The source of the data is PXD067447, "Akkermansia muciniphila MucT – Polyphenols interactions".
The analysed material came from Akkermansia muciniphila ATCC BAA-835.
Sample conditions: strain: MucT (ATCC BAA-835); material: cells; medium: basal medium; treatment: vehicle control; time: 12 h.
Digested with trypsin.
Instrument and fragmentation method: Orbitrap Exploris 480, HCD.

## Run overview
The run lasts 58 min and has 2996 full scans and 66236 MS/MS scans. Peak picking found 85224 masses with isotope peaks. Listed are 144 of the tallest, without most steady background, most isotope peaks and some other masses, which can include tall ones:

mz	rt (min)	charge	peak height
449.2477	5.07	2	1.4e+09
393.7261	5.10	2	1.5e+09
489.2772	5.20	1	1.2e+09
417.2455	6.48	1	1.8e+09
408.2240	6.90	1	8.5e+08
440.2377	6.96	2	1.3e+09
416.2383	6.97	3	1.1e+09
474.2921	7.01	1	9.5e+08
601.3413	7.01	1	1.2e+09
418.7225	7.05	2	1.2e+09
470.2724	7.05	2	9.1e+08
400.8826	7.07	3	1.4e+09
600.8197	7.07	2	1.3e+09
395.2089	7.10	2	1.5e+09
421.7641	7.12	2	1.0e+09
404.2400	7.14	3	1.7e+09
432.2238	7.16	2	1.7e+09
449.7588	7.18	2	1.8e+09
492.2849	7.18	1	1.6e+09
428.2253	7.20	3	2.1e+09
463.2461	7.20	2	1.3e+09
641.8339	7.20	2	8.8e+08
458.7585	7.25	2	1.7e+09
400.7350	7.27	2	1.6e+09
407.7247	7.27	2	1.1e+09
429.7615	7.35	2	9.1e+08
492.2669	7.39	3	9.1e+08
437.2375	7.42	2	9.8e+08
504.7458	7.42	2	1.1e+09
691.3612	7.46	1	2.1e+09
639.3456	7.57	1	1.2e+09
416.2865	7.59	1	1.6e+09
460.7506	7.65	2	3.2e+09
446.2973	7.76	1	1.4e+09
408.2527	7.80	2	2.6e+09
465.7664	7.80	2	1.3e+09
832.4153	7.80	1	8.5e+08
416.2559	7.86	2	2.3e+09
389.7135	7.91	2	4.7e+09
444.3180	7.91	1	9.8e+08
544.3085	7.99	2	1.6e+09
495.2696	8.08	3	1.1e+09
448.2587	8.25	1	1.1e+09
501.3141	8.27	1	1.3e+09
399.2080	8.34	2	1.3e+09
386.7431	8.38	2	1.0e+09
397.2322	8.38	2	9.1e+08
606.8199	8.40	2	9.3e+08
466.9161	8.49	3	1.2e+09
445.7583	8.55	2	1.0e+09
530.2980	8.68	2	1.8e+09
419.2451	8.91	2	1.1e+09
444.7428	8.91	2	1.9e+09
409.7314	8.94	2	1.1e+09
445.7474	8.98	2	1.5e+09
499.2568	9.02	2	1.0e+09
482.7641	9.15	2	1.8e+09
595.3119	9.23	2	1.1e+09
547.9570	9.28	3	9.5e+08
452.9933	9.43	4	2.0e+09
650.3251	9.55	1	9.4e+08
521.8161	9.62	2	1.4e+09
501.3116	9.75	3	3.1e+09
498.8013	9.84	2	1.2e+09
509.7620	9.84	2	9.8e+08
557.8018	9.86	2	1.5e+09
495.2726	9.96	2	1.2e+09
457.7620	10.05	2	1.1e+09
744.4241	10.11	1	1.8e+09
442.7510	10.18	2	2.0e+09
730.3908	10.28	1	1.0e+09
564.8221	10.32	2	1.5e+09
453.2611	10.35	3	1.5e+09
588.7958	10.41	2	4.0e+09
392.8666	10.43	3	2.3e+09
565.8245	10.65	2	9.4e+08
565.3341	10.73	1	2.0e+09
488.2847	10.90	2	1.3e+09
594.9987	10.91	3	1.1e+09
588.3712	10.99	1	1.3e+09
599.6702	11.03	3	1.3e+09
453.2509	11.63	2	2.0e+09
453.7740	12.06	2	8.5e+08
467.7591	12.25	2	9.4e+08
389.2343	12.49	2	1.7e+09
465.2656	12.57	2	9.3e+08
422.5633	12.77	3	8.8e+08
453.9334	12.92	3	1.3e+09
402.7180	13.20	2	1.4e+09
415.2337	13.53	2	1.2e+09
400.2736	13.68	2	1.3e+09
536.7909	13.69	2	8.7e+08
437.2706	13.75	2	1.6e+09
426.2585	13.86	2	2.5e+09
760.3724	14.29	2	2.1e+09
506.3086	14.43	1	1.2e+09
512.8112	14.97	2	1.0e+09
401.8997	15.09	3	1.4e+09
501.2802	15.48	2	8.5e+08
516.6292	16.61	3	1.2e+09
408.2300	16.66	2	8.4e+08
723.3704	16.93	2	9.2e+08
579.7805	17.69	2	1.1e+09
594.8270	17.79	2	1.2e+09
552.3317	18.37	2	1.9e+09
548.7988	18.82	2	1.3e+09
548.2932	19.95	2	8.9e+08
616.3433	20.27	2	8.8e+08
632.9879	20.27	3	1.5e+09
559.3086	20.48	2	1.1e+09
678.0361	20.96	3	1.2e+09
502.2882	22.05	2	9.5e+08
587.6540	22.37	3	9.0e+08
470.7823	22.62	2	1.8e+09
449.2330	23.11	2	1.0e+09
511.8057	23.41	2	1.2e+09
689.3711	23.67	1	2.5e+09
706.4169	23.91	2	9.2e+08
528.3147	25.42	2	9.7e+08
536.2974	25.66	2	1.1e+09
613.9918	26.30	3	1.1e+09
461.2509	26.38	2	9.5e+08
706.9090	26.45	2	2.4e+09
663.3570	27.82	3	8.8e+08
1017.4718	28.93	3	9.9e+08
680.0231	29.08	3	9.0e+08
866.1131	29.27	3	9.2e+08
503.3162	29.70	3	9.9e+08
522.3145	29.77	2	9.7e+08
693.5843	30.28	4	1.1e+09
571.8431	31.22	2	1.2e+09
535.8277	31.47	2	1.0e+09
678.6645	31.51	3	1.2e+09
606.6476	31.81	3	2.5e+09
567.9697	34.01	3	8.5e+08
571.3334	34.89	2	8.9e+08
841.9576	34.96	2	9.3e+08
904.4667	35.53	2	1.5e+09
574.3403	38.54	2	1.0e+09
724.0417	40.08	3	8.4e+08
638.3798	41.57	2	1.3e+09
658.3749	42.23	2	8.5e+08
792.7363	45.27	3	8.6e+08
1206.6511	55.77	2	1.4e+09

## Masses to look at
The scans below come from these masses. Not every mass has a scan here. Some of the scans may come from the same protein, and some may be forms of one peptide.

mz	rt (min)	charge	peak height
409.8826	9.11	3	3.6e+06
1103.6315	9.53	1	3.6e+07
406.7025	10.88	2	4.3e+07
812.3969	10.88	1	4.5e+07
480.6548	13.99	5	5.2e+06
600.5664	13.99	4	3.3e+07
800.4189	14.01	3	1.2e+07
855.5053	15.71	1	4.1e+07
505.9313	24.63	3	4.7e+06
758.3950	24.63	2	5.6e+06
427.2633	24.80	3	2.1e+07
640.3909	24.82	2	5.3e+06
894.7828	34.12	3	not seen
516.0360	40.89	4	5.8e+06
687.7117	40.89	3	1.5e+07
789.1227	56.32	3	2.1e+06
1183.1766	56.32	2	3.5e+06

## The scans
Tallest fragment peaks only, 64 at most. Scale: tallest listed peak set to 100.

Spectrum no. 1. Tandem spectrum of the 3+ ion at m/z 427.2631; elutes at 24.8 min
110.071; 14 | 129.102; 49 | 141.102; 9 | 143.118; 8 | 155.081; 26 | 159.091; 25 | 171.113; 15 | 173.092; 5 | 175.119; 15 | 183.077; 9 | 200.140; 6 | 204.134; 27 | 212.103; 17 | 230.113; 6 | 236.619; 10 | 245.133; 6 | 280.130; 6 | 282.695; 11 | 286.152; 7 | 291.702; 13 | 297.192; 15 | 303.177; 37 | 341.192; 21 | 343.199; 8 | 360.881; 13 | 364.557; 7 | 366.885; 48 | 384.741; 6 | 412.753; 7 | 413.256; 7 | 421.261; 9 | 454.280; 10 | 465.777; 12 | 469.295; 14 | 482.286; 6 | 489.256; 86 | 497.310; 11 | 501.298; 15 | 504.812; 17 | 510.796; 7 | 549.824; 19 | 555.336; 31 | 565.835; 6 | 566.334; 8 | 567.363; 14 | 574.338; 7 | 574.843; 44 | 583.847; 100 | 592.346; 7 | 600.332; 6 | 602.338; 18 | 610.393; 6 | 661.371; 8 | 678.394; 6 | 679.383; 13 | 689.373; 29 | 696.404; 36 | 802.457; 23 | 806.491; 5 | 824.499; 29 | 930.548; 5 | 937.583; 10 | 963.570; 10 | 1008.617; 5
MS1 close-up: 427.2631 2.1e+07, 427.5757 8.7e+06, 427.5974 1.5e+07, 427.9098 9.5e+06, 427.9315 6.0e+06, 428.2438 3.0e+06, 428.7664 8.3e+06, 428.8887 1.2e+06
Ion assignments: 204.134 y2 +GK | 341.192 y3 +H | 454.280 y4 +L | 567.363 y5 +L | 696.404 y6 +E | 824.499 y7 +K | 412.753 y7++ | 937.583 y8 +L | 469.295 y8++ | 1008.617 y9 +A | 504.812 y9++ | 555.336 y10++ +T | 583.847 y11++ +G | 171.113 b2 +LG | 343.199 b4 +TA | 129.102 y1-H2O | 678.394 y6-H2O | 679.383 y6-NH3 | 806.491 y7-H2O | 574.843 y11-H2O++ | 143.118 a2 | 421.261 p-H2O+++ | 155.081 internal TA-H2O | 173.092 internal TA | 212.103 internal GTA-H2O | 230.113 internal GTA | 110.071 immonium H | 413.256 y7++ iso1
Top hit: LGTALKELLHGK
Certainty: firm
Could also be: none

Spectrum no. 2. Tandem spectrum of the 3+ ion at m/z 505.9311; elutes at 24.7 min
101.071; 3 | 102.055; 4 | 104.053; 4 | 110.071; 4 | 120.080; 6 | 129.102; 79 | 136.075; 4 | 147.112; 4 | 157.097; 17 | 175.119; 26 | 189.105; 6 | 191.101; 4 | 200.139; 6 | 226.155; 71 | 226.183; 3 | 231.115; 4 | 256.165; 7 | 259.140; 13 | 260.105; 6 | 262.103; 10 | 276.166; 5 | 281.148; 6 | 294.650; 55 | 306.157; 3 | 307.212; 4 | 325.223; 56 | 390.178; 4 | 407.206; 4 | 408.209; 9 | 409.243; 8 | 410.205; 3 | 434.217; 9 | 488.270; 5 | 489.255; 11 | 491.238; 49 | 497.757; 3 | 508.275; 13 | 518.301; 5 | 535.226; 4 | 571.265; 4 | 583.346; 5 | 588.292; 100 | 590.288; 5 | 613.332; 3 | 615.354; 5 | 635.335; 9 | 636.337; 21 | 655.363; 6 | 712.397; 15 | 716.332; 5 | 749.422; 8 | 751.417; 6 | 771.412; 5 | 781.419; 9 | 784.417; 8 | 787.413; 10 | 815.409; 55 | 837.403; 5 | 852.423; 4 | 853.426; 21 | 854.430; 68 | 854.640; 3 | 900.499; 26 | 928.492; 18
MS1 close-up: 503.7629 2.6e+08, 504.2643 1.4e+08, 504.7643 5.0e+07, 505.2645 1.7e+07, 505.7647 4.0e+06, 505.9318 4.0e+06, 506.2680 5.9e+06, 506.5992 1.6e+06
Ion assignments: 175.119 y1 +R | 189.105 y3++ +MA | 434.217 y4 +G | 491.238 y5 +G | 588.292 y6 +P | 294.650 y6++ | 712.397 b6 | 815.409 b7 +C | 408.209 b7++ | 928.492 b8 +L | 571.265 y6-NH3 | 787.413 a7 | 900.499 a8 | 260.105 internal GMA | 102.055 immonium E | 104.053 immonium M
Top hit: VLRDVECLPGGMAR
Certainty: firm
Could also be: none

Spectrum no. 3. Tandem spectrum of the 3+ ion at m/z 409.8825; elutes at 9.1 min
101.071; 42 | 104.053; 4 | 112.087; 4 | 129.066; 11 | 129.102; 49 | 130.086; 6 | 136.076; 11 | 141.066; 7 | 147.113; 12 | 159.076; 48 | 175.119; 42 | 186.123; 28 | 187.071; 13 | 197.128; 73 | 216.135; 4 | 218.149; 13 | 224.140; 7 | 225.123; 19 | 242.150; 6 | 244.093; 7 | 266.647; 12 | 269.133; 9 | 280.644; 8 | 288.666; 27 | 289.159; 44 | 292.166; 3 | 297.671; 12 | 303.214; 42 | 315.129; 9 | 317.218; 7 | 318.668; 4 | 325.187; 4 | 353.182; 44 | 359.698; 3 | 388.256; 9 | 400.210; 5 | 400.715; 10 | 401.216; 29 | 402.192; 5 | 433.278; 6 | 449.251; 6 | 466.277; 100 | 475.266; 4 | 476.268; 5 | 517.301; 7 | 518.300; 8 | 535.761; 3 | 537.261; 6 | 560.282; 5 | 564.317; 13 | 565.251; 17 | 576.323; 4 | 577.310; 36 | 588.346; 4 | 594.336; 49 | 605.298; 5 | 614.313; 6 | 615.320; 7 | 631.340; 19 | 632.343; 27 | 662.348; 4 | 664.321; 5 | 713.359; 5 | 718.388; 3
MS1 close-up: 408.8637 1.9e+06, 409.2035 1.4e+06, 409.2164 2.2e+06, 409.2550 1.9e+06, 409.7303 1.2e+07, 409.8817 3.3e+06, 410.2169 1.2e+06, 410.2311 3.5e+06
Ion assignments: 147.113 y1 +K | 433.278 y4 +ASK | 564.317 y5 +M | 402.192 b3 +MRN | 565.251 b4 +Y | 664.321 b5 +V | 129.102 y1-H2O | 130.086 y1-NH3 | 537.261 a4 | 104.053 immonium M | 112.087 immonium R-NH3 | 136.076 immonium Y
Top hit: MRNYVMASKK
Certainty: good
Could also be: none

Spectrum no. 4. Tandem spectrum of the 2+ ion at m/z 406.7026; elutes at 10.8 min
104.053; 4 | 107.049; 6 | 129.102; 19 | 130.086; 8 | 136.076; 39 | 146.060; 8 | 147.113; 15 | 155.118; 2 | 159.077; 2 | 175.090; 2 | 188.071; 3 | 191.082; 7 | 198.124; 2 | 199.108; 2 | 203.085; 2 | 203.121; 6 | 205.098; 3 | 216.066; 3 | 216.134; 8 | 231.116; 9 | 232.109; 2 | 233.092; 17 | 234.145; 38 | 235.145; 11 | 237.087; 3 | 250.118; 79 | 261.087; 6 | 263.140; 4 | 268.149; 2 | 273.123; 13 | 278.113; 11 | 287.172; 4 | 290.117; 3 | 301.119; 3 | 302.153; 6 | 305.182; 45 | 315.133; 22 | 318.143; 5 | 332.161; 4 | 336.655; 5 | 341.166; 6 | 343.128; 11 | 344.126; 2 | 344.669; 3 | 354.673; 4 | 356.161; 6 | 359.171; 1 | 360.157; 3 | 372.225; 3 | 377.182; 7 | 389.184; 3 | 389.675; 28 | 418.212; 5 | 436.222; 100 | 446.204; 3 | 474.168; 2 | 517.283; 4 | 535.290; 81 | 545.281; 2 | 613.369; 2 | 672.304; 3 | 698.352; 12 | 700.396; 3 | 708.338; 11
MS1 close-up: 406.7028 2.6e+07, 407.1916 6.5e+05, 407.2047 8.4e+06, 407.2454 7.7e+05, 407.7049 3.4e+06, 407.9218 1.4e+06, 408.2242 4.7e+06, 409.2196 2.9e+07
Ion assignments: 147.113 y1 +K | 234.145 y2 +S | 305.182 y3 +A | 436.222 y4 +M | 535.290 y5 +V | 268.149 y5++ | 698.352 y6 +Y | 278.113 b2 +NY | 377.182 b3 +V | 129.102 y1-H2O | 130.086 y1-NH3 | 216.134 y2-H2O | 287.172 y3-H2O | 418.212 y4-H2O | 517.283 y5-H2O | 341.166 y6-NH3++ | 261.087 b2-NH3 | 359.171 b3-H2O | 360.157 b3-NH3 | 250.118 a2 | 159.077 internal AS | 175.090 internal MA-CO | 203.085 internal MA | 203.121 internal VM-CO | 231.116 internal VM | 235.145 internal YV-CO | 263.140 internal YV | 290.117 internal MAS | 302.153 internal VMA | 389.184 internal VMAS | 104.053 immonium M | 136.076 immonium Y
Top hit: NYVMASK
Certainty: firm
Could also be: none

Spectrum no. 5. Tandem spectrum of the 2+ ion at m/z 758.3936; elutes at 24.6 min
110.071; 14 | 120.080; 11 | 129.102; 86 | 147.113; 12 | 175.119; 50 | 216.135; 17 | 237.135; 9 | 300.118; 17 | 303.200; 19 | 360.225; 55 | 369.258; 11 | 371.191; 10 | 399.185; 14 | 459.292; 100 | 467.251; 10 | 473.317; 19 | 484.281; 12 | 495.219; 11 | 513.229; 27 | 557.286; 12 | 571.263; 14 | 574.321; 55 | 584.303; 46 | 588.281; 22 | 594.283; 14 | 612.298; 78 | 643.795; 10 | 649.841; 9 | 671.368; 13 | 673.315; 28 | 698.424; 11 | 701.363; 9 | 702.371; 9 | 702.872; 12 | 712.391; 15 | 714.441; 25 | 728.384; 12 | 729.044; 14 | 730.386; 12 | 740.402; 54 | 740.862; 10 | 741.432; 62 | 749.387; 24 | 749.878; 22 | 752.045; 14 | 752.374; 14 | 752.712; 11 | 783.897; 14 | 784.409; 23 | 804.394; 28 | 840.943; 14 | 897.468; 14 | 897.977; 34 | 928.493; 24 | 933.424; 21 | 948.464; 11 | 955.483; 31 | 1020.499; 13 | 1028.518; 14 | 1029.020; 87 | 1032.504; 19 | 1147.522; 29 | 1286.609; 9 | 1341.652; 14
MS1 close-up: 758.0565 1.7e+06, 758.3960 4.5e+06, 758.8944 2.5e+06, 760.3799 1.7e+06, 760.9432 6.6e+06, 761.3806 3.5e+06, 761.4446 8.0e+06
Same neutral mass as scan 2, in a different charge state and at about the same time. Recurring here: scan 2's b6, b8, y1 and y6.
Ion assignments: 175.119 y1 +R | 588.281 y6 | 701.363 y7 +L | 804.394 y8 +C | 933.424 y9 +E | 1032.504 y10 +V | 1147.522 y11 +D | 369.258 b3 +VLR | 484.281 b4 +D | 712.391 b6 +VE | 928.493 b8 +CL | 1341.652 b13 | 571.263 y6-NH3 | 1286.609 y12-NH3 | 643.795 y12-NH3++ | 467.251 b4-NH3 | 749.387 p-H2O++ | 749.878 p-NH3++
Top hit: VLRDVECLPGGMAR
Certainty: firm
Could also be: none

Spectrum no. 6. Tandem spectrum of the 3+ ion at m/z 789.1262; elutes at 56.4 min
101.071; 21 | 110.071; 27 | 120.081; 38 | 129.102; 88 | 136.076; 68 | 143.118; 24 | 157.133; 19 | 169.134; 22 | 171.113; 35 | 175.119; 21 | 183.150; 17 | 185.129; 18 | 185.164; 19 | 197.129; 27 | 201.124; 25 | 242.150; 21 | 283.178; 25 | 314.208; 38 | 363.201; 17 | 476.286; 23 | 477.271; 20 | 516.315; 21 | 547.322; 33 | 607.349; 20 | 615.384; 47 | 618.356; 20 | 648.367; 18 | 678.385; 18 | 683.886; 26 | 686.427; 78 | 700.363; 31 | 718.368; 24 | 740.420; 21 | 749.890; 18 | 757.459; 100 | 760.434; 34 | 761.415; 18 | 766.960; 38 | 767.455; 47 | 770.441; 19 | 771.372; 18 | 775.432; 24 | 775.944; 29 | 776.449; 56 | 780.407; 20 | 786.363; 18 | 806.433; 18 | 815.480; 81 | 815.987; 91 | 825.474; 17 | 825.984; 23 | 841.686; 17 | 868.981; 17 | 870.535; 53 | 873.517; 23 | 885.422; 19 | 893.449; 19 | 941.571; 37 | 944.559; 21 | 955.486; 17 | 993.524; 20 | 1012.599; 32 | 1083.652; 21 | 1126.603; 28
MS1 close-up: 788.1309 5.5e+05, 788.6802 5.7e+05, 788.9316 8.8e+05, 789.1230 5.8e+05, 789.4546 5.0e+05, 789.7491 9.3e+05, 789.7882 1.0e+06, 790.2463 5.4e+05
Ion assignments: 175.119 y1 +R | 516.315 y4 +EVI | 615.384 y5 +V | 686.427 y6 +A | 757.459 y7 +A | 870.535 y8 +L | 941.571 y9 +A | 1083.652 y11 +AA | 766.960 y16++ | 815.480 y17++ +P | 201.124 b2 +SL | 314.208 b3 +I | 477.271 b4 +Y | 242.150 internal AAV | 363.201 internal APPP | 476.286 internal PPPAL | 547.322 internal PPPALA | 136.076 immonium Y | 767.455 y16++ iso1 | 815.987 y17++ iso1
Top hit: SLIYSTAPPPALAAAALAAVEVIR
Certainty: firm
Could also be: none

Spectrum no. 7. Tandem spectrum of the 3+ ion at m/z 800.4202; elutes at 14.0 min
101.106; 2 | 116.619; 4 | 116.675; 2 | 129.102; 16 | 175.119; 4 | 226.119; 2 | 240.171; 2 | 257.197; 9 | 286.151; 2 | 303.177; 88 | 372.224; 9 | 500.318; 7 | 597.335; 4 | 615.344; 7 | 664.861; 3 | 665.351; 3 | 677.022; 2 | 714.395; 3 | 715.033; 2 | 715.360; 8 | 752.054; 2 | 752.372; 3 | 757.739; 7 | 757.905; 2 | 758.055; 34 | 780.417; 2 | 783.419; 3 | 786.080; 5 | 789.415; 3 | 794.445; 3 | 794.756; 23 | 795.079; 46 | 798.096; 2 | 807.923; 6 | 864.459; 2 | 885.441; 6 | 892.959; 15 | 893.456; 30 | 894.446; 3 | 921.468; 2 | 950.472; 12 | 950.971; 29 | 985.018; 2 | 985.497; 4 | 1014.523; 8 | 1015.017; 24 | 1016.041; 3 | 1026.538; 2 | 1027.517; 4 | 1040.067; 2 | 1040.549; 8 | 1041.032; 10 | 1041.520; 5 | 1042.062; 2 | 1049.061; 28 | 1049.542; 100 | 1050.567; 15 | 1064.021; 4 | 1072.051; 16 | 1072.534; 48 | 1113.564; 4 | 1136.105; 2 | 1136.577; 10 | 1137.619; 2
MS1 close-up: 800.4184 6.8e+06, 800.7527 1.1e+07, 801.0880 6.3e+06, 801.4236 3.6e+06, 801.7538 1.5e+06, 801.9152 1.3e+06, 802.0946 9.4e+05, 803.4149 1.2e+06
Ion assignments: 175.119 y1 +R | 303.177 y2 +Q | 885.441 y8 | 664.861 y12++ | 714.395 y13++ +V | 864.459 y15++ +NW | 892.959 y16++ +G | 950.472 y17++ +D | 1014.523 y18++ +K | 1072.051 y19++ +D | 257.197 b2 +KK | 129.102 b2++ | 372.224 b3 +D | 500.318 b4 +K | 615.344 b5 +D | 757.905 b13++ | 1049.061 b19++ | 286.151 y2-NH3 | 240.171 b2-NH3 | 597.335 b5-H2O | 101.106 a1 | 794.756 p-NH3+++ | 893.456 y16++ iso1
Top hit: KKDKDGNWVTSVRPTTPADQR
Certainty: firm
Could also be: none

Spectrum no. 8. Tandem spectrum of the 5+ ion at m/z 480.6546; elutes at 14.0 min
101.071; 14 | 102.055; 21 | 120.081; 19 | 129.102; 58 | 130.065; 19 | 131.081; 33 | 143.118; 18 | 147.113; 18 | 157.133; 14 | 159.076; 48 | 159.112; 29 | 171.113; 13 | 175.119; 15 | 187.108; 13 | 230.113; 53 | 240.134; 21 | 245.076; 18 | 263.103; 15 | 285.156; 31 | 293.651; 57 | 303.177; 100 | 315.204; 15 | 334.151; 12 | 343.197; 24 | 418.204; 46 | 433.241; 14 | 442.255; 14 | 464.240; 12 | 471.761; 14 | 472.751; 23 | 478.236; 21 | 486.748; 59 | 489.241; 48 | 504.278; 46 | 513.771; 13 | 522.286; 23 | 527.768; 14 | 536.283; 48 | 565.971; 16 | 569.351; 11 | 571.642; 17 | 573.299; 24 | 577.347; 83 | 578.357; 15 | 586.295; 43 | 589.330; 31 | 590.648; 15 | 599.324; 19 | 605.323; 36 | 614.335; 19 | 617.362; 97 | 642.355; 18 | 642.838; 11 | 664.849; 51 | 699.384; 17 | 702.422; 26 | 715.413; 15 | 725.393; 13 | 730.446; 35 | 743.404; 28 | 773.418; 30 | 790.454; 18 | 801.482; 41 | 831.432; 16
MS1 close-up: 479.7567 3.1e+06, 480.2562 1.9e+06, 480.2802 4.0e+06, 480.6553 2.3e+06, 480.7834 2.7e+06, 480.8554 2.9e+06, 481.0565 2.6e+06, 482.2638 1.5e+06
Same neutral mass as scan 7, at another charge and at about the same time. Shared peaks include scan 7's b2++, y1, y2 and y12++.
Ion assignments: 175.119 y1 +R | 303.177 y2 +Q | 418.204 y3 +D | 489.241 y4 +A | 586.295 y5 +P | 293.651 y5++ | 664.849 y12++ | 129.102 b2++ +KK | 486.748 b8++ | 536.283 b9++ +V | 571.642 b15+++ | 605.323 b16+++ +T | 478.236 b8-NH3++ | 527.768 b9-NH3++ | 101.071 immonium Q
Top hit: KKDKDGNWVTSVRPTTPADQR
Certainty: firm
Could also be: none
Further peaks fit a co-eluting peptide: SAAIIAATGGK [z=2] - 147.113 y1 | 159.076 b2 | 230.113 b3 | 343.197 b4 | 433.241 y5 | 504.278 y6 | 617.362 y7 | 730.446 y8 | 801.482 y9

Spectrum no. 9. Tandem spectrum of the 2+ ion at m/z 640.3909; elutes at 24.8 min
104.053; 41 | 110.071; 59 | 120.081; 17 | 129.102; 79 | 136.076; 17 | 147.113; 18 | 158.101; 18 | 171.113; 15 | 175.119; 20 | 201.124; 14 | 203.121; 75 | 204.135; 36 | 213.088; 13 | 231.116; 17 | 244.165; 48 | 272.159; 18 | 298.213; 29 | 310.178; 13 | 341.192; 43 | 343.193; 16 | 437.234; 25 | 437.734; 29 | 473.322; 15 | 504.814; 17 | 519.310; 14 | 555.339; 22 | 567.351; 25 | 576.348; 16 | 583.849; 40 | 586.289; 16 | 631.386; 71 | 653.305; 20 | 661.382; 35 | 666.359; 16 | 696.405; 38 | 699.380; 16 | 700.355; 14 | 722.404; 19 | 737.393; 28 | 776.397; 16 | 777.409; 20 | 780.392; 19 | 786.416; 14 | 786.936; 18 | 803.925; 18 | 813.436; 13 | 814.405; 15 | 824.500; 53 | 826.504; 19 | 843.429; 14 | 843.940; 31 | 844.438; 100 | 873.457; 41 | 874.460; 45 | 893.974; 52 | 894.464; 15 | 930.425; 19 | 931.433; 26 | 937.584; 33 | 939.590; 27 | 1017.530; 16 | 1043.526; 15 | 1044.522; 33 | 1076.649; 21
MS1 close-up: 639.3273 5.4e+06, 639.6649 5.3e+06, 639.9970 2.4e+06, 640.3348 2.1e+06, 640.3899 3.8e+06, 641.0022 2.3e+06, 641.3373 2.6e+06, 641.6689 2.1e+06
The same neutral mass as scan 1, at another charge and at about the same time. Recurring here: that scan's y2, y3, y6, y7, y8, y9++, y10++ and y11++.
Ion assignments: 147.113 y1 +K | 204.135 y2 +G | 341.192 y3 +H | 696.405 y6 +ELL | 824.500 y7 +K | 937.584 y8 +L | 504.814 y9++ +A | 555.339 y10++ +T | 583.849 y11++ +G | 171.113 b2 +LG | 272.159 b3 +T | 826.504 b8 | 939.590 b9 +L | 1076.649 b10 +H | 129.102 y1-H2O | 244.165 a3 | 631.386 p-H2O++ | 110.071 immonium H
Top hit: LGTALKELLHGK
Certainty: firm
Could also be: none
Further peaks fit a co-eluting peptide: MVDEVREALPDGMGIRK [z=3] - 231.116 b2 | 473.322 y4 | 661.382 y6 | 873.457 y8 | 1043.526 b9

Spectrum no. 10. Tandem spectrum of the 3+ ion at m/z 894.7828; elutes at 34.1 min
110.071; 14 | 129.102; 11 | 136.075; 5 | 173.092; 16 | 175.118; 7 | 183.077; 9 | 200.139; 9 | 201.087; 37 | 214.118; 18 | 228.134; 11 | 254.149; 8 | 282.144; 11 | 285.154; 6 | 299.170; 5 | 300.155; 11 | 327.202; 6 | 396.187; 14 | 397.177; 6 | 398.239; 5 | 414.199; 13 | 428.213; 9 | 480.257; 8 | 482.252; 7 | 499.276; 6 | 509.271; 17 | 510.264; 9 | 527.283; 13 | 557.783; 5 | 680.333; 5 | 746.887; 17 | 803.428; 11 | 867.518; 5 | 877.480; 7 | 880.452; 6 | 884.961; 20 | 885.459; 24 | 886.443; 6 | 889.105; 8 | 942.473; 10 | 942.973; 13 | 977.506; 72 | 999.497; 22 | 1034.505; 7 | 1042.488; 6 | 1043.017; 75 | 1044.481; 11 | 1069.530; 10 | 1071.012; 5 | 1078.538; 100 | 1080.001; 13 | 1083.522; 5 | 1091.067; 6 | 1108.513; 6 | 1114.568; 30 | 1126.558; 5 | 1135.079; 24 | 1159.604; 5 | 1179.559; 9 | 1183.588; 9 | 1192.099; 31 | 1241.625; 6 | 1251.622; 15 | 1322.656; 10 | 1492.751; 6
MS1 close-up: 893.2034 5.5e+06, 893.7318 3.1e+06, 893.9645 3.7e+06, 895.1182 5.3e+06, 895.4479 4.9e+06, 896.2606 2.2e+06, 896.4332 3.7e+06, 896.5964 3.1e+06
Ion assignments: 175.118 y1 +R | 480.257 y4 +AFS | 680.333 y6 +AE | 880.452 y8 +SL | 977.506 y9 +P | 1114.568 y10 +H | 557.783 y10++ | 1251.622 y11 +H | 1322.656 y12 +A | 1492.751 y14 +GL | 746.887 y14++ | 803.428 y15++ +L | 884.961 y16++ +Y | 942.473 y17++ +D | 999.497 y18++ +N | 1043.017 y19++ +S | 1078.538 y20++ +A | 1135.079 y21++ +L | 1192.099 y22++ +N | 1241.625 y23++ +V | 201.087 b2 +EA | 300.155 b3 +V | 414.199 b4 +N | 527.283 b5 +L | 1034.505 y19-NH3++ | 1069.530 y20-H2O++ | 1126.558 y21-NH3++ | 1183.588 y22-NH3++ | 183.077 b2-H2O | 282.144 b3-H2O | 396.187 b4-H2O | 397.177 b4-NH3 | 509.271 b5-H2O | 510.264 b5-NH3 | 173.092 a2 | 889.105 p-NH3+++ | 200.139 internal NL-CO | 214.118 internal VN | 228.134 internal NL | 285.154 internal AVN | 299.170 internal NLA | 327.202 internal VNL | 398.239 internal AVNL | 110.071 immonium H | 136.075 immonium Y | 885.459 y16++ iso1 | 942.973 y17++ iso1
Top hit: EAVNLASNDYLGLAHHPSLAEAFSR
Certainty: firm
Could also be: none

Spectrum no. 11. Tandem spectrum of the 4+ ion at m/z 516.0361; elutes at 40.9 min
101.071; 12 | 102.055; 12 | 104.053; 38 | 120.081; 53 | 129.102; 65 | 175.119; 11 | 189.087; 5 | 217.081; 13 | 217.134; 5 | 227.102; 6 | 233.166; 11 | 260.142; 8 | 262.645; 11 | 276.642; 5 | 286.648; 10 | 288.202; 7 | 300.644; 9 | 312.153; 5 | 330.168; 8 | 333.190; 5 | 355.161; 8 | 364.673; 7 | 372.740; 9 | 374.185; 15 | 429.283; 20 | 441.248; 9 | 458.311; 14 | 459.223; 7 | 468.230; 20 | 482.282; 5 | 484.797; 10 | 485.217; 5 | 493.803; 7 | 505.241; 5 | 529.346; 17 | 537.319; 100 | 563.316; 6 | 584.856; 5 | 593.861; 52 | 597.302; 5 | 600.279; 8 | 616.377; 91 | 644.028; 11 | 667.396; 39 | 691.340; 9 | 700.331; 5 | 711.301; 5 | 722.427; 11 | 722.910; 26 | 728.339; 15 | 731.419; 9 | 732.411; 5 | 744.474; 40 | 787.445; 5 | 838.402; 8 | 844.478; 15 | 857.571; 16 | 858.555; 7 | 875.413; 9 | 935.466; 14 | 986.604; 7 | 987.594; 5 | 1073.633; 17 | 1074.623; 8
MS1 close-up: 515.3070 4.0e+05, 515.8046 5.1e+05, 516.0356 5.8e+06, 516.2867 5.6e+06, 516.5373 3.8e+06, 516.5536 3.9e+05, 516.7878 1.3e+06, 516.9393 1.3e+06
Ion assignments: 175.119 y1 +R | 288.202 y2 +L | 458.311 y4 +GL | 529.346 y5 +A | 616.377 y6 +S | 744.474 y7 +K | 372.740 y7++ | 429.283 y8++ +L | 986.604 y9 +E | 493.803 y9++ | 1073.633 y10 +S | 537.319 y10++ | 593.861 y11++ +L | 667.396 y12++ +F | 731.419 y13++ +Q | 844.478 y15++ +PE | 563.316 y15+++ | 644.028 y17+++ +KN | 260.142 b2 +MK | 374.185 b3 +N | 600.279 b5 +PE | 300.644 b5++ | 728.339 b6 +Q | 364.673 b6++ | 875.413 b7 +F | 484.797 y9-H2O++ | 584.856 y11-H2O++ | 722.427 y13-H2O++ | 722.910 y13-NH3++ | 189.087 internal SE-CO | 217.081 internal SE | 227.102 internal PE | 312.153 internal LSE-H2O | 330.168 internal LSE | 355.161 internal PEQ | 101.071 immonium Q | 102.055 immonium E | 104.053 immonium M | 120.081 immonium F
Top hit: MKNPEQFLSELKSAGLLR
Certainty: firm
Could also be: none

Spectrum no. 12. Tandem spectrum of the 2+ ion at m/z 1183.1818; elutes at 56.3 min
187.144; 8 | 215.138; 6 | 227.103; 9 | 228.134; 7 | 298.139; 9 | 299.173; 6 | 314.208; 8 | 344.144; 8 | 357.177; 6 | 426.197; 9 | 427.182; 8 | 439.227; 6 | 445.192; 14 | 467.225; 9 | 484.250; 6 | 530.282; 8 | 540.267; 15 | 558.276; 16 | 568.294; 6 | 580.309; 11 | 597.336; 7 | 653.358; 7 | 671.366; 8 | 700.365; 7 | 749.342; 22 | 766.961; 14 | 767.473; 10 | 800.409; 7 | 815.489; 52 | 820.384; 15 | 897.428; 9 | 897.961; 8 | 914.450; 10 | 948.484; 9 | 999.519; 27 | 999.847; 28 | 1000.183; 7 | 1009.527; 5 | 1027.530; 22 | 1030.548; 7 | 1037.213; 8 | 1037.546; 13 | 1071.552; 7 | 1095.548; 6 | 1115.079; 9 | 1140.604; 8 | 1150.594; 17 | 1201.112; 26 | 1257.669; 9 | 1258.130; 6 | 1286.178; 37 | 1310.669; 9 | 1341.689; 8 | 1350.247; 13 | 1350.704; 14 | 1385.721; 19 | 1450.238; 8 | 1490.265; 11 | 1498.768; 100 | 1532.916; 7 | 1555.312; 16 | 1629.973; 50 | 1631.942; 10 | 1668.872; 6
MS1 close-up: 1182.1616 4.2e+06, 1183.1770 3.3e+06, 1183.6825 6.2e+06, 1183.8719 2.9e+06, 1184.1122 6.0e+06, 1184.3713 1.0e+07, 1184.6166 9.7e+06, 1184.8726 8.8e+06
The same neutral mass as scan 6, in a different charge state and at about the same time. The peaks in common include scan 6's b3, y16++ and y17++.
Ion assignments: 1532.916 y16 | 766.961 y16++ | 1629.973 y17 +P | 815.489 y17++ | 314.208 b3 +SLI | 1009.527 b10-H2O
Top hit: SLIYSTAPPPALAAAALAAVEVIR
Certainty: tentative
Could also be: none

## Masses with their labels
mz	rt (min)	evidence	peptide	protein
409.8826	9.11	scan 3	MRNYVMASKK	Lipoprotein (B2UQ02)
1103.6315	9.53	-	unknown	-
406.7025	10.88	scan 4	NYVMASK	Lipoprotein (B2UQ02)
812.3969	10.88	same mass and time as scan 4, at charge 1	NYVMASK	Lipoprotein (B2UQ02)
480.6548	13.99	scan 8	KKDKDGNWVTSVRPTTPADQR	Lipoprotein (B2UQ02)
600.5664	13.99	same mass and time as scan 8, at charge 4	KKDKDGNWVTSVRPTTPADQR	Lipoprotein (B2UQ02)
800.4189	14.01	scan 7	KKDKDGNWVTSVRPTTPADQR	Lipoprotein (B2UQ02)
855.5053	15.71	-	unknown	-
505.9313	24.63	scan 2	VLRDVECLPGGMAR	8-amino-7-oxononanoate synthase (B2UKU4)
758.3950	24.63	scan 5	VLRDVECLPGGMAR	8-amino-7-oxononanoate synthase (B2UKU4)
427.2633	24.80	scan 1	LGTALKELLHGK	8-amino-7-oxononanoate synthase (B2UKU4)
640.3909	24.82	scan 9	LGTALKELLHGK	8-amino-7-oxononanoate synthase (B2UKU4)
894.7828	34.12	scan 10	EAVNLASNDYLGLAHHPSLAEAFSR	8-amino-7-oxononanoate synthase (B2UKU4)
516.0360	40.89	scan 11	MKNPEQFLSELKSAGLLR	8-amino-7-oxononanoate synthase (B2UKU4)
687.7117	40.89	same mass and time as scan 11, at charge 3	MKNPEQFLSELKSAGLLR	8-amino-7-oxononanoate synthase (B2UKU4)
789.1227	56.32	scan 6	SLIYSTAPPPALAAAALAAVEVIR	8-amino-7-oxononanoate synthase (B2UKU4)
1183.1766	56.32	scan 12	SLIYSTAPPPALAAAALAAVEVIR (uncertain)	8-amino-7-oxononanoate synthase (B2UKU4), if the peptide is right

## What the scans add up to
- Scans 1, 2, 5, 6, 9, 10 and 11: 5 peptides of 8-amino-7-oxononanoate synthase (Amuc_1393, B2UKU4). These scans cover residues 1-32, 38-62, 265-288 and 376-387 of its 387 residues. Scan 12 may belong here too.
- Scans 3, 4, 7 and 8: 3 peptides of Lipoprotein (Amuc_0700, B2UQ02). These scans cover residues 107-137 of its 139 residues.